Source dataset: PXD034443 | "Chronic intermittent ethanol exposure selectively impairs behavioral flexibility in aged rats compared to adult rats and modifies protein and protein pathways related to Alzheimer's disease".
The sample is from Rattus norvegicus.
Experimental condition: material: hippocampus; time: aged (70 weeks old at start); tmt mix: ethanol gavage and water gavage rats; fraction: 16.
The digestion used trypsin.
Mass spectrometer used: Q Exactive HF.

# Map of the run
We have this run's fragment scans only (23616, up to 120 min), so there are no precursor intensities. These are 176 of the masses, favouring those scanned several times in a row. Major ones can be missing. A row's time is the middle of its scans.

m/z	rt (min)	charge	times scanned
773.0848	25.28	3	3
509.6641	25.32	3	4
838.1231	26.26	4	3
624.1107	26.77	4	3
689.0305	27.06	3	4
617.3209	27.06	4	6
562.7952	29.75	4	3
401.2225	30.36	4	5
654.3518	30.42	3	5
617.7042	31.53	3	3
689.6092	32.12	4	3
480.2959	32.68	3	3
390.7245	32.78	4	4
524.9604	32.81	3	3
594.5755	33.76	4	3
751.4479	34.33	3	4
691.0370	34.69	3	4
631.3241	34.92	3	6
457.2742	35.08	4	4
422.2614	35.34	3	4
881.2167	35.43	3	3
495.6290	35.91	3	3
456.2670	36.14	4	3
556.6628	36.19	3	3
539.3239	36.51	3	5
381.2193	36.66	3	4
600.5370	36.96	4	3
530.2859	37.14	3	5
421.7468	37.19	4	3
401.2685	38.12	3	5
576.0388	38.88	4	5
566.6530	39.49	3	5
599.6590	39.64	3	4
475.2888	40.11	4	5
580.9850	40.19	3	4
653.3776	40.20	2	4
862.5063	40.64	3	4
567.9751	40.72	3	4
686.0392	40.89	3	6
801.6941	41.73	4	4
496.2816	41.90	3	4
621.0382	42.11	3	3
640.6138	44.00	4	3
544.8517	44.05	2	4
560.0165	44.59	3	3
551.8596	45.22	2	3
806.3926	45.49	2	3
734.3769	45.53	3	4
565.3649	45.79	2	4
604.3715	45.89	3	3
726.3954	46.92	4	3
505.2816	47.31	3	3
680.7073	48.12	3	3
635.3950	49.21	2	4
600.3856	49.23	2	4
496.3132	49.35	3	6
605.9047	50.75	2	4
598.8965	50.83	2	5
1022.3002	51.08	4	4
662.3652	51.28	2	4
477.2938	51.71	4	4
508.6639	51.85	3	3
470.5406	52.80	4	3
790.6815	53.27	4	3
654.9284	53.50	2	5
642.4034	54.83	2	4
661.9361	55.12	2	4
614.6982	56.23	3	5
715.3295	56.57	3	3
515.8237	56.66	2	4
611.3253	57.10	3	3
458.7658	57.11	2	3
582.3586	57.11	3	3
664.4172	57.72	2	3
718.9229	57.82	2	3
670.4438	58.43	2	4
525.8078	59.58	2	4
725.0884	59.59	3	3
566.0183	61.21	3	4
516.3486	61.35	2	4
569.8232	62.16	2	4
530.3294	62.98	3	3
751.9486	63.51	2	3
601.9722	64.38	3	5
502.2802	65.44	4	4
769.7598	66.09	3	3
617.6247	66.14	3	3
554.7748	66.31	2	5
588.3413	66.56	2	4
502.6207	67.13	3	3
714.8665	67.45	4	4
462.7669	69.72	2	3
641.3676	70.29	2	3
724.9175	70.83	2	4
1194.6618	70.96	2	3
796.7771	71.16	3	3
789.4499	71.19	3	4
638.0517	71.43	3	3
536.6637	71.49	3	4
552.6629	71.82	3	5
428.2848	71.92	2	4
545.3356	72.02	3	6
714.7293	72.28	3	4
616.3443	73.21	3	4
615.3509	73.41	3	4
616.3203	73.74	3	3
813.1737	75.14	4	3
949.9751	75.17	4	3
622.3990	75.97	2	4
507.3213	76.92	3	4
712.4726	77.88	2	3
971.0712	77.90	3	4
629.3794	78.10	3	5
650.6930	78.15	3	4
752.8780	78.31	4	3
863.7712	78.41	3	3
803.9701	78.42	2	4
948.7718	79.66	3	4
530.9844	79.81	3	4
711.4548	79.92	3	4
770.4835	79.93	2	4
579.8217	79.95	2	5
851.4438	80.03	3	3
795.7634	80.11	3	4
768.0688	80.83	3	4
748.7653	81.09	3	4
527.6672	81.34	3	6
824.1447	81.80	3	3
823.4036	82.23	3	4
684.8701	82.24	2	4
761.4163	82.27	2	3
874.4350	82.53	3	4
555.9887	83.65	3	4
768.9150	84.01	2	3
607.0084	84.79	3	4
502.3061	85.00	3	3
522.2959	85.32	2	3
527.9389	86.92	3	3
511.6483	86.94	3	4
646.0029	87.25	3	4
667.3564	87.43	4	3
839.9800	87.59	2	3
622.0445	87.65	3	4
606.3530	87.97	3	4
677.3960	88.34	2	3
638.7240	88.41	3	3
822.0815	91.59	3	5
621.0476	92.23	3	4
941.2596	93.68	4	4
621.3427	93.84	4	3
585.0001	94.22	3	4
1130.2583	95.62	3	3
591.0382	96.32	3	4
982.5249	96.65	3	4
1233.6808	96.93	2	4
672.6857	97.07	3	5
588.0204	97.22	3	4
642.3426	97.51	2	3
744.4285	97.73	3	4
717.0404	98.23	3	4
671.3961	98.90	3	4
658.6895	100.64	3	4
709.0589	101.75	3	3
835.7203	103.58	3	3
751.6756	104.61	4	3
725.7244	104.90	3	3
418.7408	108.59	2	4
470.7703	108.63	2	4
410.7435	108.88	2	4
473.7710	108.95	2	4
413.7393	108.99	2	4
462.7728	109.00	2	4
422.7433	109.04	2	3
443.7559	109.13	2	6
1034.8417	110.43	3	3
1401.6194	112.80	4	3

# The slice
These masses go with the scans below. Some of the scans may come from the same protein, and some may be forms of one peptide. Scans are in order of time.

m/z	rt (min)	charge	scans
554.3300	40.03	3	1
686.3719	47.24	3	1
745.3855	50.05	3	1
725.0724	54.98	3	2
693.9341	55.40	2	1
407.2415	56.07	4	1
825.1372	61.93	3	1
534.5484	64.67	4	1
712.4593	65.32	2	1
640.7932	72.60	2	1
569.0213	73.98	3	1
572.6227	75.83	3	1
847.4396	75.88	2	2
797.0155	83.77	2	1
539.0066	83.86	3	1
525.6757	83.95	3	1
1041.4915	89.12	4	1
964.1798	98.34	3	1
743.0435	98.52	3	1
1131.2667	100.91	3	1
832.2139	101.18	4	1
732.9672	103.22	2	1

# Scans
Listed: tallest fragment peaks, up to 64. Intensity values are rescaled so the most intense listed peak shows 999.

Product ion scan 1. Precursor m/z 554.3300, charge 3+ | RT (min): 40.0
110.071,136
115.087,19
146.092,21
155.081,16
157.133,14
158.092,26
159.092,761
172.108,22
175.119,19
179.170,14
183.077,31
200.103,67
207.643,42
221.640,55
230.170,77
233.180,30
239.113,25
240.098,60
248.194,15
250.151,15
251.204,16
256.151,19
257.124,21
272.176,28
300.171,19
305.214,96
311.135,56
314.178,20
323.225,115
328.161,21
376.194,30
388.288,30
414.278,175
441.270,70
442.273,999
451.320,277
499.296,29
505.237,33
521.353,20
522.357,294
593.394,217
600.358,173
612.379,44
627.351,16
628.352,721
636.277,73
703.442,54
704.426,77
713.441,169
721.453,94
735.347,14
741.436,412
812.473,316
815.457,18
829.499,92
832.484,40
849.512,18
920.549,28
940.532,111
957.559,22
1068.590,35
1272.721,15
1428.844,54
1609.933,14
Call: (+304.21)-HWLAQQAAK(+304.21), 99%
Annotated peaks:
110.071,136 immonium H
115.087,19 n/a
146.092,21 n/a
155.081,16 n/a
157.133,14 n/a
158.092,26 n/a
159.092,761 immonium W
172.108,22 int(AQ-CO)
175.119,19 n/a
179.170,14 n/a
183.077,31 n/a
200.103,67 int(AQ)
207.643,42 n/a
221.640,55 b1^2
230.170,77 n/a
233.180,30 n/a
239.113,25 n/a
240.098,60 n/a
248.194,15 n/a
250.151,15 n/a
251.204,16 n/a
256.151,19 n/a
257.124,21 int(QQ)
272.176,28 int(WL-CO)
300.171,19 int(WL)
305.214,96 whole tag
311.135,56 n/a
314.178,20 n/a
323.225,115 n/a
328.161,21 int(AQQ)
376.194,30 n/a
388.288,30 n/a
414.278,175 a1
441.270,70 n/a
442.273,999 b1
451.320,277 y1
499.296,29 n/a
505.237,33 n/a
521.353,20 n/a
522.357,294 y2
593.394,217 y3
600.358,173 a2
612.379,44 n/a
627.351,16 n/a
628.352,721 b2
636.277,73 n/a
703.442,54 y4-H2O
704.426,77 y4-NH3
713.441,169 a3
721.453,94 y4
735.347,14 n/a
741.436,412 b3
812.473,316 b4
815.457,18 n/a
829.499,92 n/a
832.484,40 y5-NH3
849.512,18 y5
920.549,28 y6
940.532,111 b5
957.559,22 n/a
1068.590,35 b6
1272.721,15 n/a
1428.844,54 n/a
1609.933,14 n/a

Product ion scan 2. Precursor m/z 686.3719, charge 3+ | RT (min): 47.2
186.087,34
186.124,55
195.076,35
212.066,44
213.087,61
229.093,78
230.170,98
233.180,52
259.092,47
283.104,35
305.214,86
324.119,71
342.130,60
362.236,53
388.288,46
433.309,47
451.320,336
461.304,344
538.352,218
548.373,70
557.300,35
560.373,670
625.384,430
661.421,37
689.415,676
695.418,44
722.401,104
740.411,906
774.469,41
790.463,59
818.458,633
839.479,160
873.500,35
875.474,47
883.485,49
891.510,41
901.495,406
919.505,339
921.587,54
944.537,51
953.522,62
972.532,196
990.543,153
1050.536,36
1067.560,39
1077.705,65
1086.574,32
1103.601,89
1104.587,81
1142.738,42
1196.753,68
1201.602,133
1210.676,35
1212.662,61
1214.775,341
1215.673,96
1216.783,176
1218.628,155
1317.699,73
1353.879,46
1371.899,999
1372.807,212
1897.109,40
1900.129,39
Call: (+304.21)-GVVEETANNVDSSK(+304.21), 99%
Annotated peaks:
186.087,34 int(AN)
186.124,55 n/a
195.076,35 n/a
212.066,44 n/a
213.087,61 n/a
229.093,78 int(NN)
230.170,98 n/a
233.180,52 n/a
259.092,47 int(EE)
283.104,35 n/a
305.214,86 whole tag
324.119,71 n/a
342.130,60 n/a
362.236,53 b1
388.288,46 n/a
433.309,47 a2
451.320,336 y1
461.304,344 b2
538.352,218 y2
548.373,70 n/a
557.300,35 n/a
560.373,670 b3
625.384,430 y3
661.421,37 a4
689.415,676 b4
695.418,44 n/a
722.401,104 y4-H2O
740.411,906 y4
774.469,41 n/a
790.463,59 a5
818.458,633 b5
839.479,160 y5
873.500,35 n/a
875.474,47 n/a
883.485,49 n/a
891.510,41 a6
901.495,406 b6-H2O
919.505,339 b6
921.587,54 n/a
944.537,51 n/a
953.522,62 y6
972.532,196 b7-H2O
990.543,153 b7
1050.536,36 y7-NH3
1067.560,39 y7
1077.705,65 n/a
1086.574,32 b8-H2O
1103.601,89 n/a
1104.587,81 b8
1142.738,42 n/a
1196.753,68 n/a
1201.602,133 b9-NH3
1210.676,35 n/a
1212.662,61 n/a
1214.775,341 n/a
1215.673,96 n/a
1216.783,176 n/a
1218.628,155 b9
1317.699,73 b10
1353.879,46 n/a
1371.899,999 n/a
1372.807,212 n/a
1897.109,40 n/a
1900.129,39 n/a

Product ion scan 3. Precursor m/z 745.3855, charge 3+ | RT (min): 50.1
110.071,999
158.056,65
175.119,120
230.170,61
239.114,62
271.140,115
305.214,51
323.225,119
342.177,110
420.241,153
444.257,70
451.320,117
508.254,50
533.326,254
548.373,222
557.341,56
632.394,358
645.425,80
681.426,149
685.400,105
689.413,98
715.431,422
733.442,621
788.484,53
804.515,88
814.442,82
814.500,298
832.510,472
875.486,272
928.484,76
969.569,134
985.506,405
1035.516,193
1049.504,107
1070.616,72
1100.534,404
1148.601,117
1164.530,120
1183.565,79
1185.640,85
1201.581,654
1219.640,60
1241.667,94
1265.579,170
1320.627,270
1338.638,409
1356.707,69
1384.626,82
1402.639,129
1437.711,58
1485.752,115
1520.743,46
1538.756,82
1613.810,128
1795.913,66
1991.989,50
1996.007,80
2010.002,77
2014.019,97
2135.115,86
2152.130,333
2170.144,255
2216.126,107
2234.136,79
Call: (+304.21)-DLVTVHTDGNEQLSVM(+15.99)R, 99%
Annotated peaks:
110.071,999 immonium H
158.056,65 n/a
175.119,120 y1
230.170,61 n/a
239.114,62 int(HT)
271.140,115 n/a
305.214,51 whole tag
323.225,119 n/a
342.177,110 n/a
420.241,153 b1
444.257,70 y4-CH4SO
451.320,117 n/a
508.254,50 y4
533.326,254 b2
548.373,222 n/a
557.341,56 y5-CH4SO
632.394,358 b3
645.425,80 n/a
681.426,149 n/a
685.400,105 y6-CH4SO
689.413,98 n/a
715.431,422 b4-H2O
733.442,621 b4
788.484,53 n/a
804.515,88 a5
814.442,82 y7-CH4SO
814.500,298 b5-H2O
832.510,472 b5
875.486,272 n/a
928.484,76 y8-CH4SO
969.569,134 b6
985.506,405 y9-CH4SO
1035.516,193 n/a
1049.504,107 y9
1070.616,72 b7
1100.534,404 y10-CH4SO
1148.601,117 n/a
1164.530,120 y10
1183.565,79 n/a
1185.640,85 b8
1201.581,654 y11-CH4SO
1219.640,60 n/a
1241.667,94 n/a
1265.579,170 y11
1320.627,270 n/a
1338.638,409 y12-CH4SO
1356.707,69 b10
1384.626,82 y12-H2O
1402.639,129 y12
1437.711,58 y13-CH4SO
1485.752,115 b11
1520.743,46 n/a
1538.756,82 y14-CH4SO
1613.810,128 b12
1795.913,66 b14-H2O
1991.989,50 n/a
1996.007,80 n/a
2010.002,77 n/a
2014.019,97 n/a
2135.115,86 n/a
2152.130,333 n/a
2170.144,255 n/a
2216.126,107 n/a
2234.136,79 p

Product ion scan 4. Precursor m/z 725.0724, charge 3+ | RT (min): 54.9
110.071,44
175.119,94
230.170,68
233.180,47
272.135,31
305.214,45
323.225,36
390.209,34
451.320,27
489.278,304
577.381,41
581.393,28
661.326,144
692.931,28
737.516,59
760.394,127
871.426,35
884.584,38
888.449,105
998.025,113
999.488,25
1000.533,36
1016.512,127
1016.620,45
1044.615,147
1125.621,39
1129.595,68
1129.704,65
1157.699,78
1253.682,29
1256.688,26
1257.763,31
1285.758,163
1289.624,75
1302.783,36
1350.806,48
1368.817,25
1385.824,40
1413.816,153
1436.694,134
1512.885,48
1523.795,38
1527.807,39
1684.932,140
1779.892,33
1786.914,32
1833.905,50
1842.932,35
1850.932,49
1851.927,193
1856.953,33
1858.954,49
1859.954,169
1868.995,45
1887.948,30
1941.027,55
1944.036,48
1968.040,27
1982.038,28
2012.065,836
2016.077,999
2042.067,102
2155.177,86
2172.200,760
Call: (+304.21)-K(+304.21)FC(+57.02)IQQVGDVTNR, 99%
Annotated peaks:
110.071,44 n/a
175.119,94 y1
230.170,68 n/a
233.180,47 n/a
272.135,31 y2-NH3
305.214,45 whole tag
323.225,36 n/a
390.209,34 y3
451.320,27 n/a
489.278,304 y4
577.381,41 n/a
581.393,28 n/a
661.326,144 y6
692.931,28 n/a
737.516,59 b1
760.394,127 y7
871.426,35 y8-NH3
884.584,38 b2
888.449,105 y8
998.025,113 n/a
999.488,25 y9-NH3
1000.533,36 n/a
1016.512,127 y9
1016.620,45 a3
1044.615,147 b3
1125.621,39 n/a
1129.595,68 y10
1129.704,65 a4
1157.699,78 b4
1253.682,29 n/a
1256.688,26 n/a
1257.763,31 a5
1285.758,163 b5
1289.624,75 y11
1302.783,36 n/a
1350.806,48 n/a
1368.817,25 n/a
1385.824,40 a6
1413.816,153 b6
1436.694,134 y12
1512.885,48 b7
1523.795,38 n/a
1527.807,39 n/a
1684.932,140 b9
1779.892,33 n/a
1786.914,32 n/a
1833.905,50 n/a
1842.932,35 n/a
1850.932,49 n/a
1851.927,193 n/a
1856.953,33 n/a
1858.954,49 n/a
1859.954,169 n/a
1868.995,45 n/a
1887.948,30 n/a
1941.027,55 n/a
1944.036,48 n/a
1968.040,27 n/a
1982.038,28 n/a
2012.065,836 n/a
2016.077,999 n/a
2042.067,102 n/a
2155.177,86 n/a
2172.200,760 n/a

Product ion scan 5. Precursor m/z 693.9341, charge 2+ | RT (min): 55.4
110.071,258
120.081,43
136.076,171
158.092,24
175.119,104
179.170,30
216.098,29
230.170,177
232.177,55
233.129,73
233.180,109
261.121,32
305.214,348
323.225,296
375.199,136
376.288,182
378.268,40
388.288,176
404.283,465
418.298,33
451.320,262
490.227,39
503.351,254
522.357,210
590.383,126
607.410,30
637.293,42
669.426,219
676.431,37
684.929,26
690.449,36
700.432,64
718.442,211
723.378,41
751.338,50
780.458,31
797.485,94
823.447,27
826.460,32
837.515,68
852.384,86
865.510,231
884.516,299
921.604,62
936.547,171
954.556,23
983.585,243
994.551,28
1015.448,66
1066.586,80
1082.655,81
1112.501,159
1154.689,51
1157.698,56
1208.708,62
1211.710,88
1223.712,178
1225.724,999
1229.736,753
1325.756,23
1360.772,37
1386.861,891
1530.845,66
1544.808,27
Call: (+304.21)-VVSQFAK(+304.21), 99%
Annotated peaks:
110.071,258 n/a
120.081,43 immonium F
136.076,171 n/a
158.092,24 n/a
175.119,104 n/a
179.170,30 n/a
216.098,29 n/a
230.170,177 n/a
232.177,55 n/a
233.129,73 n/a
233.180,109 n/a
261.121,32 n/a
305.214,348 whole tag
323.225,296 n/a
375.199,136 n/a
376.288,182 a1
378.268,40 n/a
388.288,176 n/a
404.283,465 b1
418.298,33 n/a
451.320,262 y1
490.227,39 n/a
503.351,254 b2
522.357,210 y2
590.383,126 b3
607.410,30 n/a
637.293,42 n/a
669.426,219 y3
676.431,37 n/a
684.929,26 p-H2O^2
690.449,36 a4
700.432,64 b4-H2O
718.442,211 b4
723.378,41 n/a
751.338,50 n/a
780.458,31 y4-NH3
797.485,94 y4
823.447,27 n/a
826.460,32 n/a
837.515,68 a5
852.384,86 n/a
865.510,231 b5
884.516,299 y5
921.604,62 n/a
936.547,171 b6
954.556,23 n/a
983.585,243 y6
994.551,28 n/a
1015.448,66 n/a
1066.586,80 n/a
1082.655,81 n/a
1112.501,159 n/a
1154.689,51 n/a
1157.698,56 n/a
1208.708,62 n/a
1211.710,88 n/a
1223.712,178 n/a
1225.724,999 n/a
1229.736,753 n/a
1325.756,23 n/a
1360.772,37 n/a
1386.861,891 p
1530.845,66 n/a
1544.808,27 n/a

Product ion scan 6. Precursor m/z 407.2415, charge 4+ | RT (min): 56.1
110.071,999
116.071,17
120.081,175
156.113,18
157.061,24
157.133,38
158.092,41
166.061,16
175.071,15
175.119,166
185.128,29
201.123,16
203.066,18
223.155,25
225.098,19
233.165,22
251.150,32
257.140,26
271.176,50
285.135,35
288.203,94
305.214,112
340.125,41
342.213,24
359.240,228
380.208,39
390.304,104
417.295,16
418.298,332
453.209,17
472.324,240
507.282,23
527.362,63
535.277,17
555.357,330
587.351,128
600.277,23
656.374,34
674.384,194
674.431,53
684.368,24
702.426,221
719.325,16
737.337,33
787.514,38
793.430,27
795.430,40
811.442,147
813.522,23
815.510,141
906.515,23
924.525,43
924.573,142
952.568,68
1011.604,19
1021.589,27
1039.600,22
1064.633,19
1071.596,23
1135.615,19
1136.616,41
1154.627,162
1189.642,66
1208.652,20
Call: (+304.21)-LHFLHSDLALR, 99%
Annotated peaks:
110.071,999 immonium H
116.071,17 n/a
120.081,175 immonium F
156.113,18 n/a
157.061,24 n/a
157.133,38 int(LA-CO)
158.092,41 y1-NH3
166.061,16 n/a
175.071,15 int(SD-CO)
175.119,166 y1
185.128,29 int(LA)
201.123,16 n/a
203.066,18 int(SD)
223.155,25 int(LH-CO)
225.098,19 int(HS)
233.165,22 n/a
251.150,32 int(LH)
257.140,26 int(HF-CO)
271.176,50 y2-NH3
285.135,35 int(HF)
288.203,94 y2
305.214,112 whole tag
340.125,41 int(HSD)
342.213,24 y3-NH3
359.240,228 y3
380.208,39 n/a
390.304,104 a1
417.295,16 n/a
418.298,332 b1
453.209,17 int(LHSD)
472.324,240 y4
507.282,23 n/a
527.362,63 a2
535.277,17 int(HFLH)
555.357,330 b2
587.351,128 y5
600.277,23 n/a
656.374,34 y6-H2O
674.384,194 y6
674.431,53 a3
684.368,24 n/a
702.426,221 b3
719.325,16 n/a
737.337,33 n/a
787.514,38 a4
793.430,27 y7-H2O
795.430,40 n/a
811.442,147 y7
813.522,23 n/a
815.510,141 b4
906.515,23 y8-H2O
924.525,43 y8
924.573,142 a5
952.568,68 b5
1011.604,19 a6
1021.589,27 b6-H2O
1039.600,22 b6
1064.633,19 n/a
1071.596,23 y9
1135.615,19 n/a
1136.616,41 b7-H2O
1154.627,162 b7
1189.642,66 n/a
1208.652,20 y10

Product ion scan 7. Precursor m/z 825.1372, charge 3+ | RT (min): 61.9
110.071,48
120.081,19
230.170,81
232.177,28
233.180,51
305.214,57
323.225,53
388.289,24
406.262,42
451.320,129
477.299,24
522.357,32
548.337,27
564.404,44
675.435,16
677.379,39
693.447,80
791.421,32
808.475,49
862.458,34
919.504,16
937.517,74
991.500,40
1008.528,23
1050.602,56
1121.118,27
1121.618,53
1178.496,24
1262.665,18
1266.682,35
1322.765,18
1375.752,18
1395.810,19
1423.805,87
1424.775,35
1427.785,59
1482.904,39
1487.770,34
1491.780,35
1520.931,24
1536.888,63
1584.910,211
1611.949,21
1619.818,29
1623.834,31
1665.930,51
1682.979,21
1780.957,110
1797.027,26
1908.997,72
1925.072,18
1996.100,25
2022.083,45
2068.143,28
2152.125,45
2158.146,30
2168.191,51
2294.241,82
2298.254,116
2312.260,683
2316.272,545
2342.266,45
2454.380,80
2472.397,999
Call: (+304.21)-TAAENAEK(+304.21)IEDELK(+304.21), 99%
Annotated peaks:
110.071,48 n/a
120.081,19 n/a
230.170,81 n/a
232.177,28 n/a
233.180,51 n/a
305.214,57 whole tag
323.225,53 n/a
388.289,24 n/a
406.262,42 b1
451.320,129 y1
477.299,24 b2
522.357,32 n/a
548.337,27 b3
564.404,44 y2
675.435,16 y3-H2O
677.379,39 b4
693.447,80 y3
791.421,32 b5
808.475,49 y4
862.458,34 b6
919.504,16 y5-H2O
937.517,74 y5
991.500,40 b7
1008.528,23 n/a
1050.602,56 y6
1121.118,27 n/a
1121.618,53 n/a
1178.496,24 n/a
1262.665,18 n/a
1266.682,35 n/a
1322.765,18 n/a
1375.752,18 n/a
1395.810,19 a8
1423.805,87 b8
1424.775,35 n/a
1427.785,59 n/a
1482.904,39 y7
1487.770,34 n/a
1491.780,35 n/a
1520.931,24 n/a
1536.888,63 b9
1584.910,211 n/a
1611.949,21 y8
1619.818,29 n/a
1623.834,31 n/a
1665.930,51 b10
1682.979,21 y9
1780.957,110 b11
1797.027,26 y10
1908.997,72 n/a
1925.072,18 n/a
1996.100,25 n/a
2022.083,45 n/a
2068.143,28 y13
2152.125,45 n/a
2158.146,30 n/a
2168.191,51 n/a
2294.241,82 n/a
2298.254,116 n/a
2312.260,683 n/a
2316.272,545 n/a
2342.266,45 n/a
2454.380,80 n/a
2472.397,999 n/a

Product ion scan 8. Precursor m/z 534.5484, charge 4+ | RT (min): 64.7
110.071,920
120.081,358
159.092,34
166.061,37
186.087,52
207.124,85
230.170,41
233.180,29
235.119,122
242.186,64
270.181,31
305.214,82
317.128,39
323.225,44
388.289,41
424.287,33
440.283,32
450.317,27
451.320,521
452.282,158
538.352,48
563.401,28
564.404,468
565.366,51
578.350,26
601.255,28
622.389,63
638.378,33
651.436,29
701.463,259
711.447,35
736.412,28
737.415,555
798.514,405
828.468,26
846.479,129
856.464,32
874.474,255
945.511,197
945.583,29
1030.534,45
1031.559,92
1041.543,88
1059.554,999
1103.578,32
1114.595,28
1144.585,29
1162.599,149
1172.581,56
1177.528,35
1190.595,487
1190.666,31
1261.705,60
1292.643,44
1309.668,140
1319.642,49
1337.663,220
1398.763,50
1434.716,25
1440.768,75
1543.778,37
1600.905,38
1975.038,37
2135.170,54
Call: (+304.21)-FIGDHANMFPHLK(+304.21), 99%
Annotated peaks:
110.071,920 immonium H
120.081,358 immonium F
159.092,34 n/a
166.061,37 n/a
186.087,52 int(AN)
207.124,85 int(PH-CO)
230.170,41 n/a
233.180,29 n/a
235.119,122 int(PH)
242.186,64 n/a
270.181,31 n/a
305.214,82 whole tag
317.128,39 int(ANM)
323.225,44 n/a
388.289,41 n/a
424.287,33 a1
440.283,32 n/a
450.317,27 n/a
451.320,521 y1
452.282,158 b1
538.352,48 n/a
563.401,28 n/a
564.404,468 y2
565.366,51 b2
578.350,26 n/a
601.255,28 n/a
622.389,63 b3
638.378,33 n/a
651.436,29 n/a
701.463,259 y3
711.447,35 n/a
736.412,28 n/a
737.415,555 b4
798.514,405 y4
828.468,26 n/a
846.479,129 a5
856.464,32 b5-H2O
874.474,255 b5
945.511,197 b6
945.583,29 y5
1030.534,45 n/a
1031.559,92 a7
1041.543,88 b7-H2O
1059.554,999 b7
1103.578,32 n/a
1114.595,28 n/a
1144.585,29 n/a
1162.599,149 a8
1172.581,56 b8-H2O
1177.528,35 n/a
1190.595,487 b8
1190.666,31 y7
1261.705,60 y8
1292.643,44 n/a
1309.668,140 a9
1319.642,49 b9-H2O
1337.663,220 b9
1398.763,50 y9
1434.716,25 b10
1440.768,75 n/a
1543.778,37 n/a
1600.905,38 n/a
1975.038,37 n/a
2135.170,54 p

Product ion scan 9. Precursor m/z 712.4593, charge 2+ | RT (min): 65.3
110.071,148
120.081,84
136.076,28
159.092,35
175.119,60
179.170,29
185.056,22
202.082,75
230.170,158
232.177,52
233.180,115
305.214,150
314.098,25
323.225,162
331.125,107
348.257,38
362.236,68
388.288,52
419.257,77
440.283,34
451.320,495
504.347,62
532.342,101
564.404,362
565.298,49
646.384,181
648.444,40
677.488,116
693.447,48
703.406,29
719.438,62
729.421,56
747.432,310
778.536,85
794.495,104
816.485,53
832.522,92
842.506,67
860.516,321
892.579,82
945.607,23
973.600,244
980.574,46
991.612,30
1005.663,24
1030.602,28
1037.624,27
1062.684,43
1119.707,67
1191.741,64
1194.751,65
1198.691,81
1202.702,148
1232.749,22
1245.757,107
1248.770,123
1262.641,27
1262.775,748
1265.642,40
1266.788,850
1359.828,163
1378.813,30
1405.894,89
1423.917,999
Call: (+304.21)-GGLNTILK(+304.21), 99%
Annotated peaks:
110.071,148 n/a
120.081,84 n/a
136.076,28 n/a
159.092,35 n/a
175.119,60 n/a
179.170,29 n/a
185.056,22 n/a
202.082,75 n/a
230.170,158 n/a
232.177,52 n/a
233.180,115 n/a
305.214,150 whole tag
314.098,25 n/a
323.225,162 n/a
331.125,107 n/a
348.257,38 n/a
362.236,68 b1
388.288,52 n/a
419.257,77 b2
440.283,34 n/a
451.320,495 y1
504.347,62 a3
532.342,101 b3
564.404,362 y2
565.298,49 n/a
646.384,181 b4
648.444,40 n/a
677.488,116 y3
693.447,48 n/a
703.406,29 n/a
719.438,62 a5
729.421,56 b5-H2O
747.432,310 b5
778.536,85 y4
794.495,104 n/a
816.485,53 n/a
832.522,92 a6
842.506,67 b6-H2O
860.516,321 b6
892.579,82 y5
945.607,23 a7
973.600,244 b7
980.574,46 n/a
991.612,30 n/a
1005.663,24 y6
1030.602,28 n/a
1037.624,27 n/a
1062.684,43 y7
1119.707,67 n/a
1191.741,64 n/a
1194.751,65 n/a
1198.691,81 n/a
1202.702,148 n/a
1232.749,22 n/a
1245.757,107 n/a
1248.770,123 n/a
1262.641,27 n/a
1262.775,748 n/a
1265.642,40 n/a
1266.788,850 n/a
1359.828,163 n/a
1378.813,30 n/a
1405.894,89 n/a
1423.917,999 p

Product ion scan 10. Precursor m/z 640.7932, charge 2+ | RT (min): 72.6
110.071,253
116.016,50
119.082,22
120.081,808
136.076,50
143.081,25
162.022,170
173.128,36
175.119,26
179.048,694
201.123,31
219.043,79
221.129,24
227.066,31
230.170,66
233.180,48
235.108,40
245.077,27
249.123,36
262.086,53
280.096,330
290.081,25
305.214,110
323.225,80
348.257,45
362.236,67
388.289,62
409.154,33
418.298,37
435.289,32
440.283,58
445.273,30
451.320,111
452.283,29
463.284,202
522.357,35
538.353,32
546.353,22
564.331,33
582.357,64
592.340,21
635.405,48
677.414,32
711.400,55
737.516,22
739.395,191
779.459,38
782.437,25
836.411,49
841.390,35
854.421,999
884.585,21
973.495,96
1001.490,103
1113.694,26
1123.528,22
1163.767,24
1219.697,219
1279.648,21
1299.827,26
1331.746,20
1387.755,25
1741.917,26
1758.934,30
Call: (+304.21)-GTFEDFTC(+57.02), 99%
Annotated peaks:
110.071,253 n/a
116.016,50 n/a
119.082,22 n/a
120.081,808 immonium F
136.076,50 n/a
143.081,25 n/a
162.022,170 n/a
173.128,36 n/a
175.119,26 n/a
179.048,694 y1
201.123,31 n/a
219.043,79 n/a
221.129,24 int(TF-CO)
227.066,31 int(ED-H2O)
230.170,66 n/a
233.180,48 n/a
235.108,40 n/a
245.077,27 int(ED)
249.123,36 int(TF)
262.086,53 y2-H2O
280.096,330 y2
290.081,25 n/a
305.214,110 whole tag
323.225,80 n/a
348.257,45 n/a
362.236,67 b1
388.289,62 n/a
409.154,33 y3-H2O
418.298,37 n/a
435.289,32 a2
440.283,58 n/a
445.273,30 b2-H2O
451.320,111 n/a
452.283,29 n/a
463.284,202 b2
522.357,35 n/a
538.353,32 n/a
546.353,22 n/a
564.331,33 n/a
582.357,64 a3
592.340,21 b3-H2O
635.405,48 n/a
677.414,32 n/a
711.400,55 a4
737.516,22 n/a
739.395,191 b4
779.459,38 n/a
782.437,25 n/a
836.411,49 b5-H2O
841.390,35 n/a
854.421,999 b5
884.585,21 n/a
973.495,96 a6
1001.490,103 b6
1113.694,26 n/a
1123.528,22 n/a
1163.767,24 n/a
1219.697,219 n/a
1279.648,21 n/a
1299.827,26 n/a
1331.746,20 n/a
1387.755,25 n/a
1741.917,26 n/a
1758.934,30 n/a

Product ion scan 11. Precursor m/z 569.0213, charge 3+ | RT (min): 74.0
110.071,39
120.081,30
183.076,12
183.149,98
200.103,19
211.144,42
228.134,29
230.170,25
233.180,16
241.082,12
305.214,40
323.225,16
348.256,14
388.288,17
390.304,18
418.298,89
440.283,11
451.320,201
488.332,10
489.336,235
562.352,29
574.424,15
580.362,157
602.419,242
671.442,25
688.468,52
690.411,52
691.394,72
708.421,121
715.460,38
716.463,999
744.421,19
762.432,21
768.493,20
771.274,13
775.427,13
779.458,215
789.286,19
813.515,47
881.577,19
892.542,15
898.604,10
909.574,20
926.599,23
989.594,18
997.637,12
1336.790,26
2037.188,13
Call: (+304.21)-LALNPLAQEK(+304.21), 99%
Annotated peaks:
110.071,39 n/a
120.081,30 n/a
183.076,12 n/a
183.149,98 int(PL-CO)
200.103,19 int(AQ)
211.144,42 int(PL)
228.134,29 int(LN)
230.170,25 n/a
233.180,16 n/a
241.082,12 n/a
305.214,40 whole tag
323.225,16 n/a
348.256,14 n/a
388.288,17 n/a
390.304,18 a1
418.298,89 b1
440.283,11 n/a
451.320,201 y1
488.332,10 n/a
489.336,235 b2
562.352,29 y2-H2O
574.424,15 a3
580.362,157 y2
602.419,242 b3
671.442,25 n/a
688.468,52 a4
690.411,52 y3-H2O
691.394,72 y3-NH3
708.421,121 y3
715.460,38 n/a
716.463,999 b4
744.421,19 n/a
762.432,21 y4-NH3
768.493,20 n/a
771.274,13 n/a
775.427,13 n/a
779.458,215 y4
789.286,19 n/a
813.515,47 b5
881.577,19 n/a
892.542,15 y5
898.604,10 a6
909.574,20 b6-NH3
926.599,23 b6
989.594,18 y6
997.637,12 b7
1336.790,26 n/a
2037.188,13 n/a

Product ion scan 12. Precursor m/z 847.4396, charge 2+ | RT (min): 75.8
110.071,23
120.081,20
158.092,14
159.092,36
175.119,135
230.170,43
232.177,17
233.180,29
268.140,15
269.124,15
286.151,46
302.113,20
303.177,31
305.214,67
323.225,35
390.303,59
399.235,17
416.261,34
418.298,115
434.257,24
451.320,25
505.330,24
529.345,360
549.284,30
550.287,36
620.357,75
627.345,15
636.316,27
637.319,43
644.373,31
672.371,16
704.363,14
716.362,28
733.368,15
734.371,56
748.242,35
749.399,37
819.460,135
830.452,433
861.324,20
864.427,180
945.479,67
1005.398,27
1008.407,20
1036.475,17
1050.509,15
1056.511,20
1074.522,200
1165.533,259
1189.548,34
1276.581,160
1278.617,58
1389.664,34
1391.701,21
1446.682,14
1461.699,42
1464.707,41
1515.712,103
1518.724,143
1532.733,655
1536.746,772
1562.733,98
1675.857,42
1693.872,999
Call: (+304.21)-ISDEDWDIIQR, 99%
Annotated peaks:
110.071,23 n/a
120.081,20 n/a
158.092,14 y1-NH3
159.092,36 immonium W
175.119,135 y1
230.170,43 n/a
232.177,17 n/a
233.180,29 n/a
268.140,15 n/a
269.124,15 n/a
286.151,46 y2-NH3
302.113,20 n/a
303.177,31 y2
305.214,67 whole tag
323.225,35 n/a
390.303,59 a1
399.235,17 y3-NH3
416.261,34 y3
418.298,115 b1
434.257,24 n/a
451.320,25 n/a
505.330,24 b2
529.345,360 y4
549.284,30 n/a
550.287,36 n/a
620.357,75 b3
627.345,15 y5-NH3
636.316,27 n/a
637.319,43 n/a
644.373,31 y5
672.371,16 n/a
704.363,14 n/a
716.362,28 n/a
733.368,15 n/a
734.371,56 n/a
748.242,35 n/a
749.399,37 b4
819.460,135 n/a
830.452,433 y6
861.324,20 n/a
864.427,180 b5
945.479,67 y7
1005.398,27 n/a
1008.407,20 n/a
1036.475,17 n/a
1050.509,15 b6
1056.511,20 y8-H2O
1074.522,200 y8
1165.533,259 b7
1189.548,34 y9
1276.581,160 y10
1278.617,58 b8
1389.664,34 n/a
1391.701,21 b9
1446.682,14 n/a
1461.699,42 n/a
1464.707,41 n/a
1515.712,103 n/a
1518.724,143 n/a
1532.733,655 n/a
1536.746,772 n/a
1562.733,98 n/a
1675.857,42 n/a
1693.872,999 p

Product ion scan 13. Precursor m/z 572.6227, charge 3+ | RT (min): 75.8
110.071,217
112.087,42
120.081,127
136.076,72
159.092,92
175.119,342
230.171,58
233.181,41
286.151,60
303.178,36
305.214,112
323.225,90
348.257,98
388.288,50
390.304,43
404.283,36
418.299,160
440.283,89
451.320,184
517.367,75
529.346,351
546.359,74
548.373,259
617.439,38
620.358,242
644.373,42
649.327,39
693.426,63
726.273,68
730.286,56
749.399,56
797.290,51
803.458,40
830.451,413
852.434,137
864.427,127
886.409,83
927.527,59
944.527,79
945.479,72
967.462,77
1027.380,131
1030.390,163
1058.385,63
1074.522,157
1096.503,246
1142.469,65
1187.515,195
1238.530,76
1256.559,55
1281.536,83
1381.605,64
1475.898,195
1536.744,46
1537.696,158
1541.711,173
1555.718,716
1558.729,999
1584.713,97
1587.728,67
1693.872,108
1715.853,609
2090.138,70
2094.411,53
Compared with scan 12, the neutral mass is about 21.98 Da heavier. Recurring here: that scan's b1, b3, b4, y1, y2, y4, y5 and y6. Moved by the same mass: that scan's b5 to 886.41, b7 to 1187.52, y7 to 967.46, y8 to 1096.50.
Call: (+304.21)-ISDEDWDIIQR with a sodium ion in place of a proton (+21.982 Da) (unlocalised), 90%
Annotated peaks:
110.071,217 n/a
112.087,42 immonium R-NH3
120.081,127 n/a
136.076,72 n/a
159.092,92 immonium W
175.119,342 y1
230.171,58 n/a
233.181,41 n/a
286.151,60 y2-NH3
303.178,36 y2
305.214,112 whole tag
323.225,90 n/a
348.257,98 n/a
388.288,50 n/a
390.304,43 a1
404.283,36 n/a
418.299,160 b1
440.283,89 n/a
451.320,184 n/a
517.367,75 n/a
529.346,351 y4
546.359,74 n/a
548.373,259 n/a
617.439,38 n/a
620.358,242 b3
644.373,42 y5
649.327,39 n/a
693.426,63 n/a
726.273,68 n/a
730.286,56 n/a
749.399,56 b4
797.290,51 n/a
803.458,40 n/a
830.451,413 y6
852.434,137 n/a
864.427,127 n/a
886.409,83 b5
927.527,59 n/a
944.527,79 n/a
945.479,72 n/a
967.462,77 y7
1027.380,131 n/a
1030.390,163 n/a
1058.385,63 n/a
1074.522,157 n/a
1096.503,246 y8
1142.469,65 n/a
1187.515,195 b7
1238.530,76 n/a
1256.559,55 n/a
1281.536,83 y10-NH3
1381.605,64 n/a
1475.898,195 n/a
1536.744,46 n/a
1537.696,158 n/a
1541.711,173 n/a
1555.718,716 n/a
1558.729,999 n/a
1584.713,97 n/a
1587.728,67 n/a
1693.872,108 n/a
1715.853,609 p
2090.138,70 n/a
2094.411,53 n/a

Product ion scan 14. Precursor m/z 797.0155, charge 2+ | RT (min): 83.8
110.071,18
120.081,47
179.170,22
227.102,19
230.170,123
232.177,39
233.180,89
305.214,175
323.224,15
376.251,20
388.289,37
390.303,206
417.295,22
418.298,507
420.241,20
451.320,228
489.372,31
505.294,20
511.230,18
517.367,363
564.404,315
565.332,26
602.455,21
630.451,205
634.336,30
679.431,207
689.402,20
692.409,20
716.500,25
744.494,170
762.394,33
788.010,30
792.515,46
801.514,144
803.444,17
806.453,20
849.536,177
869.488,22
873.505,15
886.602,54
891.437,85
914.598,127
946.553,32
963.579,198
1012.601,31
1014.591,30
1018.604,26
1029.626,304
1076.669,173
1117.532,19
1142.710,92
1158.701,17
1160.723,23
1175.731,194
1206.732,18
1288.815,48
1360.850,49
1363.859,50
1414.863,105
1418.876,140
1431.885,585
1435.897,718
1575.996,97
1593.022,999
Call: (+304.21)-IVLNGIDLK(+304.21), 99%
Annotated peaks:
110.071,18 n/a
120.081,47 n/a
179.170,22 n/a
227.102,19 n/a
230.170,123 n/a
232.177,39 n/a
233.180,89 n/a
305.214,175 whole tag
323.224,15 n/a
376.251,20 n/a
388.289,37 n/a
390.303,206 a1
417.295,22 n/a
418.298,507 b1
420.241,20 n/a
451.320,228 y1
489.372,31 a2
505.294,20 n/a
511.230,18 n/a
517.367,363 b2
564.404,315 y2
565.332,26 n/a
602.455,21 a3
630.451,205 b3
634.336,30 n/a
679.431,207 y3
689.402,20 n/a
692.409,20 n/a
716.500,25 a4
744.494,170 b4
762.394,33 n/a
788.010,30 p-H2O^2
792.515,46 y4
801.514,144 b5
803.444,17 n/a
806.453,20 n/a
849.536,177 y5
869.488,22 n/a
873.505,15 n/a
886.602,54 a6
891.437,85 n/a
914.598,127 b6
946.553,32 y6-NH3
963.579,198 y6
1012.601,31 b7-NH3
1014.591,30 n/a
1018.604,26 n/a
1029.626,304 b7
1076.669,173 y7
1117.532,19 n/a
1142.710,92 b8
1158.701,17 y8-NH3
1160.723,23 n/a
1175.731,194 y8
1206.732,18 n/a
1288.815,48 n/a
1360.850,49 n/a
1363.859,50 n/a
1414.863,105 n/a
1418.876,140 n/a
1431.885,585 n/a
1435.897,718 n/a
1575.996,97 n/a
1593.022,999 p

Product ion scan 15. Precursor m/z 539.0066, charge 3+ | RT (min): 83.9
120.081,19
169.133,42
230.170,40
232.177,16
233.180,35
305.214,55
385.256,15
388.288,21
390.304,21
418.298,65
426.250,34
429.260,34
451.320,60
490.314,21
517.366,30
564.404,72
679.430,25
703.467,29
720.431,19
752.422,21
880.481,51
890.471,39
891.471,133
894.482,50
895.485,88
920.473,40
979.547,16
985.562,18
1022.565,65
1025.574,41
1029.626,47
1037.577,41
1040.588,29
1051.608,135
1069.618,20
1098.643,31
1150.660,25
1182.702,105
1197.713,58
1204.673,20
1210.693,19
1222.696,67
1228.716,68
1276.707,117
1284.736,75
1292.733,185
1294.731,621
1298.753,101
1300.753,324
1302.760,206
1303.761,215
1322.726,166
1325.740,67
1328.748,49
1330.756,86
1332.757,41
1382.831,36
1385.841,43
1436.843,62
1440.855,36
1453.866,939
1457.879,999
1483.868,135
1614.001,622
Call: (+304.21)-IVLNGIDLK(+304.21) + a sodium ion in place of a proton (+21.982 Da) (site open), 40%; else none of these, 60%
Annotated peaks:
120.081,19 n/a
169.133,42 n/a
230.170,40 n/a
232.177,16 n/a
233.180,35 n/a
305.214,55 whole tag
385.256,15 n/a
388.288,21 n/a
390.304,21 a1
418.298,65 b1
426.250,34 n/a
429.260,34 n/a
451.320,60 y1
490.314,21 n/a
517.366,30 b2
564.404,72 y2
679.430,25 n/a
703.467,29 n/a
720.431,19 n/a
752.422,21 n/a
880.481,51 n/a
890.471,39 n/a
891.471,133 n/a
894.482,50 n/a
895.485,88 n/a
920.473,40 n/a
979.547,16 n/a
985.562,18 y6
1022.565,65 n/a
1025.574,41 n/a
1029.626,47 n/a
1037.577,41 n/a
1040.588,29 n/a
1051.608,135 b7
1069.618,20 n/a
1098.643,31 y7
1150.660,25 n/a
1182.702,105 n/a
1197.713,58 y8
1204.673,20 n/a
1210.693,19 n/a
1222.696,67 n/a
1228.716,68 n/a
1276.707,117 n/a
1284.736,75 n/a
1292.733,185 n/a
1294.731,621 n/a
1298.753,101 n/a
1300.753,324 n/a
1302.760,206 n/a
1303.761,215 n/a
1322.726,166 n/a
1325.740,67 n/a
1328.748,49 n/a
1330.756,86 n/a
1332.757,41 n/a
1382.831,36 n/a
1385.841,43 n/a
1436.843,62 n/a
1440.855,36 n/a
1453.866,939 n/a
1457.879,999 n/a
1483.868,135 n/a
1614.001,622 n/a

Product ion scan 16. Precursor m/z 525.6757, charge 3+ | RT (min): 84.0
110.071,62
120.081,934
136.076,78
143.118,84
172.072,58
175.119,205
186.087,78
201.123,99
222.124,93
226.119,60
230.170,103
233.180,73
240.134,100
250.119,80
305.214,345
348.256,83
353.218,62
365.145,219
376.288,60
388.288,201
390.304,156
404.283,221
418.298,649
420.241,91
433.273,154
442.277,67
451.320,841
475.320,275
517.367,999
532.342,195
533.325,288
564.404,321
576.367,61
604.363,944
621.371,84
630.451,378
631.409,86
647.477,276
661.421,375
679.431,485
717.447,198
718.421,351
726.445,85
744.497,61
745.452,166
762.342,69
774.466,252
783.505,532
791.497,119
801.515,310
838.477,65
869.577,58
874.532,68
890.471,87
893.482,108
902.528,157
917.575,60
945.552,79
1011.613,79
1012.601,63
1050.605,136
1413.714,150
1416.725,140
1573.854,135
Against scan 14, this peptide measures about 18.01 Da lighter. Shared peaks include that scan's b1, b2, b3, b4, b5, y1 and y2. Moved by the same mass: scan 14's b7 to 1011.61, y3 to 661.42.
Call: (+304.21)-IVLNGID(-18.01)LK(+304.21), 80%; else none of these, 20%
Annotated peaks:
110.071,62 n/a
120.081,934 n/a
136.076,78 n/a
143.118,84 n/a
172.072,58 n/a
175.119,205 n/a
186.087,78 n/a
201.123,99 n/a
222.124,93 n/a
226.119,60 n/a
230.170,103 n/a
233.180,73 n/a
240.134,100 n/a
250.119,80 n/a
305.214,345 whole tag
348.256,83 n/a
353.218,62 n/a
365.145,219 n/a
376.288,60 n/a
388.288,201 n/a
390.304,156 a1
404.283,221 n/a
418.298,649 b1
420.241,91 n/a
433.273,154 n/a
442.277,67 n/a
451.320,841 y1
475.320,275 n/a
517.367,999 b2
532.342,195 n/a
533.325,288 n/a
564.404,321 y2
576.367,61 n/a
604.363,944 n/a
621.371,84 n/a
630.451,378 b3
631.409,86 n/a
647.477,276 n/a
661.421,375 y3
679.431,485 n/a
717.447,198 n/a
718.421,351 n/a
726.445,85 n/a
744.497,61 b4
745.452,166 n/a
762.342,69 n/a
774.466,252 n/a
783.505,532 b5-H2O
791.497,119 n/a
801.515,310 b5
838.477,65 n/a
869.577,58 n/a
874.532,68 n/a
890.471,87 n/a
893.482,108 n/a
902.528,157 n/a
917.575,60 n/a
945.552,79 n/a
1011.613,79 b7
1012.601,63 n/a
1050.605,136 n/a
1413.714,150 n/a
1416.725,140 n/a
1573.854,135 n/a

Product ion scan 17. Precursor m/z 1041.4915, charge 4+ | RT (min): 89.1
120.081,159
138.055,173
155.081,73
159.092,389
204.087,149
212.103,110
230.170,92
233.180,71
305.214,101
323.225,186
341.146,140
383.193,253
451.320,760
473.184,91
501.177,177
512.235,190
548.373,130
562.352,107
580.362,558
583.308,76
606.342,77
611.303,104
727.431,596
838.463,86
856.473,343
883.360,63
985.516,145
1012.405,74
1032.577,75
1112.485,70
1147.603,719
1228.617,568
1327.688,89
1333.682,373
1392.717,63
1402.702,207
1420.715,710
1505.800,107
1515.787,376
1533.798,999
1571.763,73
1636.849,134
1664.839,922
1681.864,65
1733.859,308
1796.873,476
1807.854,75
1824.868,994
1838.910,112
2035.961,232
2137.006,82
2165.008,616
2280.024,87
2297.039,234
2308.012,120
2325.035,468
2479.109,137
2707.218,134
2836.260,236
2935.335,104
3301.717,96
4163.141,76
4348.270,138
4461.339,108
Call: (+304.21)-RVETNQDWSLMC(+57.02)PNEC(+57.02)PGLDEVWGEEFEK(+304.21), 99%
Annotated peaks:
120.081,159 immonium F
138.055,173 n/a
155.081,73 int(PG)
159.092,389 immonium W
204.087,149 n/a
212.103,110 int(PN)
230.170,92 n/a
233.180,71 n/a
305.214,101 whole tag
323.225,186 n/a
341.146,140 int(PNE)
383.193,253 int(PGLD)
451.320,760 y1
473.184,91 n/a
501.177,177 int(C(+57.02)PNE)
512.235,190 int(PGLDE)
548.373,130 n/a
562.352,107 y2-H2O
580.362,558 y2
583.308,76 n/a
606.342,77 n/a
611.303,104 int(PGLDEV)
727.431,596 y3
838.463,86 y4-H2O
856.473,343 y4
883.360,63 n/a
985.516,145 y5
1012.405,74 n/a
1032.577,75 b6
1112.485,70 n/a
1147.603,719 b7
1228.617,568 y7
1327.688,89 y8
1333.682,373 b8
1392.717,63 a9
1402.702,207 b9-H2O
1420.715,710 b9
1505.800,107 a10
1515.787,376 b10-H2O
1533.798,999 b10
1571.763,73 y10
1636.849,134 a11
1664.839,922 b11
1681.864,65 n/a
1733.859,308 n/a
1796.873,476 a12
1807.854,75 b12-NH3
1824.868,994 b12
1838.910,112 y13
2035.961,232 b14
2137.006,82 a15
2165.008,616 b15
2280.024,87 n/a
2297.039,234 a16
2308.012,120 b16-NH3
2325.035,468 b16
2479.109,137 b18
2707.218,134 b20
2836.260,236 b21
2935.335,104 b22
3301.717,96 n/a
4163.141,76 n/a
4348.270,138 n/a
4461.339,108 n/a

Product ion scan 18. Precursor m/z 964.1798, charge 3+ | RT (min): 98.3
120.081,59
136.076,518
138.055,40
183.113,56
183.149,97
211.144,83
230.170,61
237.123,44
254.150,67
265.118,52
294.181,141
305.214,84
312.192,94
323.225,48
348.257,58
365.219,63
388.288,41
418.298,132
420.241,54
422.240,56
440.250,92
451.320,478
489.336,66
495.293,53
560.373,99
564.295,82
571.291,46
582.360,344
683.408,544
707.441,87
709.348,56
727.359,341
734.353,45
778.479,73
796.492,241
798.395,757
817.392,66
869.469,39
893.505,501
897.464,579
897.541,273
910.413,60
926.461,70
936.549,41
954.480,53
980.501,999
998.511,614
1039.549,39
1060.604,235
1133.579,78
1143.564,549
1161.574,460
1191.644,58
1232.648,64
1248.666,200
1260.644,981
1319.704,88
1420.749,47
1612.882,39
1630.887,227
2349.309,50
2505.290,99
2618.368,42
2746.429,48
Call: (+304.21)-DGSYAVTYVPLTAGMYTLTMK(+304.21), 99%
Annotated peaks:
120.081,59 n/a
136.076,518 immonium Y
138.055,40 n/a
183.113,56 n/a
183.149,97 int(PL-CO)
211.144,83 int(PL)
230.170,61 n/a
237.123,44 int(TY-CO)
254.150,67 n/a
265.118,52 int(TY)
294.181,141 int(PLT-H2O)
305.214,84 whole tag
312.192,94 int(PLT)
323.225,48 n/a
348.257,58 n/a
365.219,63 n/a
388.288,41 n/a
418.298,132 n/a
420.241,54 b1
422.240,56 n/a
440.250,92 int(PLTAG)
451.320,478 y1
489.336,66 n/a
495.293,53 n/a
560.373,99 n/a
564.295,82 b3
571.291,46 int(PLTAGM)
582.360,344 y2
683.408,544 y3
707.441,87 n/a
709.348,56 b4-H2O
727.359,341 b4
734.353,45 n/a
778.479,73 y4-H2O
796.492,241 y4
798.395,757 b5
817.392,66 n/a
869.469,39 a6
893.505,501 n/a
897.464,579 b6
897.541,273 y5
910.413,60 n/a
926.461,70 n/a
936.549,41 n/a
954.480,53 n/a
980.501,999 b7-H2O
998.511,614 b7
1039.549,39 n/a
1060.604,235 y6
1133.579,78 a8
1143.564,549 b8-H2O
1161.574,460 b8
1191.644,58 y7
1232.648,64 a9
1248.666,200 y8
1260.644,981 b9
1319.704,88 y9
1420.749,47 y10
1612.882,39 y12-H2O
1630.887,227 y12
2349.309,50 n/a
2505.290,99 n/a
2618.368,42 n/a
2746.429,48 n/a

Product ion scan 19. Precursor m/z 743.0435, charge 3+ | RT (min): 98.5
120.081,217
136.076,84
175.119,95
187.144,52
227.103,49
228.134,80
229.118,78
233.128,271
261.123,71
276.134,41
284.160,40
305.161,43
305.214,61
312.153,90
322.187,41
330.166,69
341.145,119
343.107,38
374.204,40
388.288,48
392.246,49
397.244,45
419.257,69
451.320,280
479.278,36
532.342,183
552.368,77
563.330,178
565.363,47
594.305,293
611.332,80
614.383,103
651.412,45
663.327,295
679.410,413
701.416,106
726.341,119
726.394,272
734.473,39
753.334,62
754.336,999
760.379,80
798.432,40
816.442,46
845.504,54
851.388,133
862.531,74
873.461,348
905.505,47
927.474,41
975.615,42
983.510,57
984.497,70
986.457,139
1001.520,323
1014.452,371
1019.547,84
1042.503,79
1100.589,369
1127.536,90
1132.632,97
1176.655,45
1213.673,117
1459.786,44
Call: (+304.21)-SSDC(+57.02)PYIVQFYGALFR, 99%
Annotated peaks:
120.081,217 immonium F
136.076,84 immonium Y
175.119,95 y1
187.144,52 n/a
227.103,49 n/a
228.134,80 int(VQ)
229.118,78 n/a
233.128,271 int(PY-CO)
261.123,71 int(PY)
276.134,41 int(QF)
284.160,40 n/a
305.161,43 y2-NH3
305.214,61 whole tag
312.153,90 n/a
322.187,41 y2
330.166,69 n/a
341.145,119 n/a
343.107,38 n/a
374.204,40 n/a
388.288,48 n/a
392.246,49 b1
397.244,45 n/a
419.257,69 n/a
451.320,280 n/a
479.278,36 b2
532.342,183 n/a
552.368,77 n/a
563.330,178 y5
565.363,47 n/a
594.305,293 b3
611.332,80 n/a
614.383,103 n/a
651.412,45 n/a
663.327,295 n/a
679.410,413 n/a
701.416,106 n/a
726.341,119 a4
726.394,272 y6
734.473,39 n/a
753.334,62 n/a
754.336,999 b4
760.379,80 n/a
798.432,40 n/a
816.442,46 n/a
845.504,54 n/a
851.388,133 b5
862.531,74 n/a
873.461,348 y7
905.505,47 n/a
927.474,41 n/a
975.615,42 n/a
983.510,57 n/a
984.497,70 y8-NH3
986.457,139 a6
1001.520,323 y8
1014.452,371 b6
1019.547,84 n/a
1042.503,79 n/a
1100.589,369 y9
1127.536,90 b7
1132.632,97 n/a
1176.655,45 n/a
1213.673,117 y10
1459.786,44 n/a

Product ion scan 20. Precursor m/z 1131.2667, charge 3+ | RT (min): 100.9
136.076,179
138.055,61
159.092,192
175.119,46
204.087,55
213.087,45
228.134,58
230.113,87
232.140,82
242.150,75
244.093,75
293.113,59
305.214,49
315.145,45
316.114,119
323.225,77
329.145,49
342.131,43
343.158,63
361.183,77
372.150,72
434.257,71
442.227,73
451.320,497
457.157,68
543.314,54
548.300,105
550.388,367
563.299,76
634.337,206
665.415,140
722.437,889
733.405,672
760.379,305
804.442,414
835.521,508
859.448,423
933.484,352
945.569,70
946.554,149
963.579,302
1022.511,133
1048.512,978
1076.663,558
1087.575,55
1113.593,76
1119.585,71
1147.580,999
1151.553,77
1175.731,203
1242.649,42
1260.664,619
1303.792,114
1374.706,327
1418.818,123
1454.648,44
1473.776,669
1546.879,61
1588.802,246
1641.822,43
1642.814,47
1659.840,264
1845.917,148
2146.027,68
Call: (+304.21)-EEAVAEDVLNVDAWQDGAVLQIGDVK(+304.21), 99%
Annotated peaks:
136.076,179 n/a
138.055,61 n/a
159.092,192 immonium W
175.119,46 n/a
204.087,55 n/a
213.087,45 n/a
228.134,58 int(LN)
230.113,87 n/a
232.140,82 n/a
242.150,75 int(LQ)
244.093,75 int(QD)
293.113,59 n/a
305.214,49 whole tag
315.145,45 int(WQ)
316.114,119 int(AED)
323.225,77 n/a
329.145,49 int(NVD)
342.131,43 n/a
343.158,63 int(DGAV)
361.183,77 n/a
372.150,72 int(QDGA)
434.257,71 b1
442.227,73 int(DVLN)
451.320,497 y1
457.157,68 n/a
543.314,54 n/a
548.300,105 n/a
550.388,367 y2
563.299,76 b2
634.337,206 b3
665.415,140 y3
722.437,889 y4
733.405,672 b4
760.379,305 n/a
804.442,414 b5
835.521,508 y5
859.448,423 n/a
933.484,352 b6
945.569,70 y6-H2O
946.554,149 y6-NH3
963.579,302 y6
1022.511,133 n/a
1048.512,978 b7
1076.663,558 y7
1087.575,55 n/a
1113.593,76 n/a
1119.585,71 a8
1147.580,999 b8
1151.553,77 n/a
1175.731,203 y8
1242.649,42 b9-H2O
1260.664,619 b9
1303.792,114 y10
1374.706,327 b10
1418.818,123 y11
1454.648,44 n/a
1473.776,669 b11
1546.879,61 y12
1588.802,246 b12
1641.822,43 b13-H2O
1642.814,47 b13-NH3
1659.840,264 b13
1845.917,148 b14
2146.027,68 b17

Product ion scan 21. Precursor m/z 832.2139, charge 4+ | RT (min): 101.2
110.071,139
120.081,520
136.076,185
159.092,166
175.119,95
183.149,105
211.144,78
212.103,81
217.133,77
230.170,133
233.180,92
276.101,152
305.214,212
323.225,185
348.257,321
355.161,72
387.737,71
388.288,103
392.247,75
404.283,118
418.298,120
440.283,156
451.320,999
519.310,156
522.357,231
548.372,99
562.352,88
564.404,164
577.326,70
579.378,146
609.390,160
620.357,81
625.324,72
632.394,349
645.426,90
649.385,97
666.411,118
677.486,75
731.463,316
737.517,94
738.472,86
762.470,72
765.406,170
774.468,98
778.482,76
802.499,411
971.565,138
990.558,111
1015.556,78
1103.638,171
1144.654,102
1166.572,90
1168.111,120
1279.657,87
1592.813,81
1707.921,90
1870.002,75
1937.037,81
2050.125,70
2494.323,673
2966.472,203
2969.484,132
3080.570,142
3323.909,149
Call: (+304.21)-SVASIGGNIITASPISDLNPVFMASGAK(+304.21), 90%
Annotated peaks:
110.071,139 n/a
120.081,520 immonium F
136.076,185 n/a
159.092,166 n/a
175.119,95 n/a
183.149,105 n/a
211.144,78 n/a
212.103,81 n/a
217.133,77 n/a
230.170,133 n/a
233.180,92 n/a
276.101,152 n/a
305.214,212 whole tag
323.225,185 n/a
348.257,321 n/a
355.161,72 n/a
387.737,71 n/a
388.288,103 n/a
392.247,75 b1
404.283,118 n/a
418.298,120 n/a
440.283,156 n/a
451.320,999 y1
519.310,156 n/a
522.357,231 y2
548.372,99 n/a
562.352,88 b3
564.404,164 n/a
577.326,70 n/a
579.378,146 y3
609.390,160 n/a
620.357,81 n/a
625.324,72 n/a
632.394,349 n/a
645.426,90 n/a
649.385,97 b4
666.411,118 y4
677.486,75 n/a
731.463,316 n/a
737.517,94 n/a
738.472,86 n/a
762.470,72 b5
765.406,170 n/a
774.468,98 n/a
778.482,76 n/a
802.499,411 n/a
971.565,138 n/a
990.558,111 b8
1015.556,78 y7
1103.638,171 b9
1144.654,102 n/a
1166.572,90 n/a
1168.111,120 n/a
1279.657,87 n/a
1592.813,81 n/a
1707.921,90 n/a
1870.002,75 n/a
1937.037,81 n/a
2050.125,70 n/a
2494.323,673 n/a
2966.472,203 n/a
2969.484,132 n/a
3080.570,142 n/a
3323.909,149 n/a

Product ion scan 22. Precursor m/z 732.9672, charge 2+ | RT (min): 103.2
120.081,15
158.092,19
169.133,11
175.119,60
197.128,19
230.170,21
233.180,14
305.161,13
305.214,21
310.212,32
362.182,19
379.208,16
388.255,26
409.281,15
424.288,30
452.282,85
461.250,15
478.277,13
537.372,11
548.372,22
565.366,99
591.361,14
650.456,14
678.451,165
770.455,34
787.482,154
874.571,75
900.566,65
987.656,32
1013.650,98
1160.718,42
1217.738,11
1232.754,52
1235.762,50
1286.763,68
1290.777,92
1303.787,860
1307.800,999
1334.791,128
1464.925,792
Call: (+304.21)-FLLPVLVGFR, 99%
Annotated peaks:
120.081,15 immonium F
158.092,19 y1-NH3
169.133,11 n/a
175.119,60 y1
197.128,19 n/a
230.170,21 n/a
233.180,14 n/a
305.161,13 y2-NH3
305.214,21 whole tag
310.212,32 int(LPV)
362.182,19 y3-NH3
379.208,16 y3
388.255,26 n/a
409.281,15 int(PVLV)
424.288,30 a1
452.282,85 b1
461.250,15 y4-NH3
478.277,13 y4
537.372,11 a2
548.372,22 n/a
565.366,99 b2
591.361,14 y5
650.456,14 a3
678.451,165 b3
770.455,34 y7-NH3
787.482,154 y7
874.571,75 b5
900.566,65 y8
987.656,32 b6
1013.650,98 y9
1160.718,42 n/a
1217.738,11 n/a
1232.754,52 n/a
1235.762,50 n/a
1286.763,68 n/a
1290.777,92 n/a
1303.787,860 n/a
1307.800,999 n/a
1334.791,128 n/a
1464.925,792 p

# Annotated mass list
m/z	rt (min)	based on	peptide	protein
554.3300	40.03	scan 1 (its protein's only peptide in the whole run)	(+304.21)-HWLAQQAAK(+304.21)	Mrpl9 (rests on one peptide)
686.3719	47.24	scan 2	(+304.21)-GVVEETANNVDSSK(+304.21)	Bltp1
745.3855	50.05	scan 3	(+304.21)-DLVTVHTDGNEQLSVM(+15.99)R	Eml1
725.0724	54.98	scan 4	(+304.21)-K(+304.21)FC(+57.02)IQQVGDVTNR	Ptpra
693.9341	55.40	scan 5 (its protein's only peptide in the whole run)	(+304.21)-VVSQFAK(+304.21)	Mipep (rests on one peptide)
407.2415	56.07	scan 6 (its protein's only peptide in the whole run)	(+304.21)-LHFLHSDLALR	Lmtk2 (rests on one peptide)
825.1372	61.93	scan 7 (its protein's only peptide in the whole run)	(+304.21)-TAAENAEK(+304.21)IEDELK(+304.21)	Lrrfip2 (rests on one peptide)
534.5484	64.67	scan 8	(+304.21)-FIGDHANMFPHLK(+304.21)	Ogt
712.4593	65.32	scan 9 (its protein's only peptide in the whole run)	(+304.21)-GGLNTILK(+304.21)	Rictor (rests on one peptide)
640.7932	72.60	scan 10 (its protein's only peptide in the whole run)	(+304.21)-GTFEDFTC(+57.02)	Asic1 (rests on one peptide)
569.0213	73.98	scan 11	(+304.21)-LALNPLAQEK(+304.21)	Pde12
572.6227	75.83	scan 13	(+304.21)-ISDEDWDIIQR plus a sodium ion in place of a proton (+21.982 Da), site not determined	Hsd17b4
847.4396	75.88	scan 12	(+304.21)-ISDEDWDIIQR	Hsd17b4
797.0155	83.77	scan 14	(+304.21)-IVLNGIDLK(+304.21)	Ogt
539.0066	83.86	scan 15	(+304.21)-IVLNGIDLK(+304.21) + a sodium ion in place of a proton (+21.982 Da) (site open) (only a guess)	Ogt, if the peptide is right
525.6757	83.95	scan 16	(+304.21)-IVLNGID(-18.01)LK(+304.21) (uncertain)	Ogt, if the peptide is right
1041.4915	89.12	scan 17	(+304.21)-RVETNQDWSLMC(+57.02)PNEC(+57.02)PGLDEVWGEEFEK(+304.21)	Rrm1
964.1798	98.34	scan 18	(+304.21)-DGSYAVTYVPLTAGMYTLTMK(+304.21)	Flnb
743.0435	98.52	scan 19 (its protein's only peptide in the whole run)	(+304.21)-SSDC(+57.02)PYIVQFYGALFR	Map2k4 (rests on one peptide)
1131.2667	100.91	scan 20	(+304.21)-EEAVAEDVLNVDAWQDGAVLQIGDVK(+304.21)	Pde12
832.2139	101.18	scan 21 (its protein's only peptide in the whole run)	(+304.21)-SVASIGGNIITASPISDLNPVFMASGAK(+304.21)	Xdh (rests on one peptide)
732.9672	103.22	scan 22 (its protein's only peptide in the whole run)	(+304.21)-FLLPVLVGFR	Gjc3 (rests on one peptide)

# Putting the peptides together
- Scans 8 and 14: 2 peptides of UDP-N-acetylglucosamine--peptide N-acetylglucosaminyltransferase 110 kDa subunit (Ogt, P56558). These scans cover residues 694-706 and 724-732 of its 1036 residues. Scans 15 and 16 may belong here too.
- Scans 11 and 20: 2 peptides of 2',5'-phosphodiesterase 12 (Pde12, Q6AXQ5). These scans cover residues 128-153 and 417-426 of its 608 residues.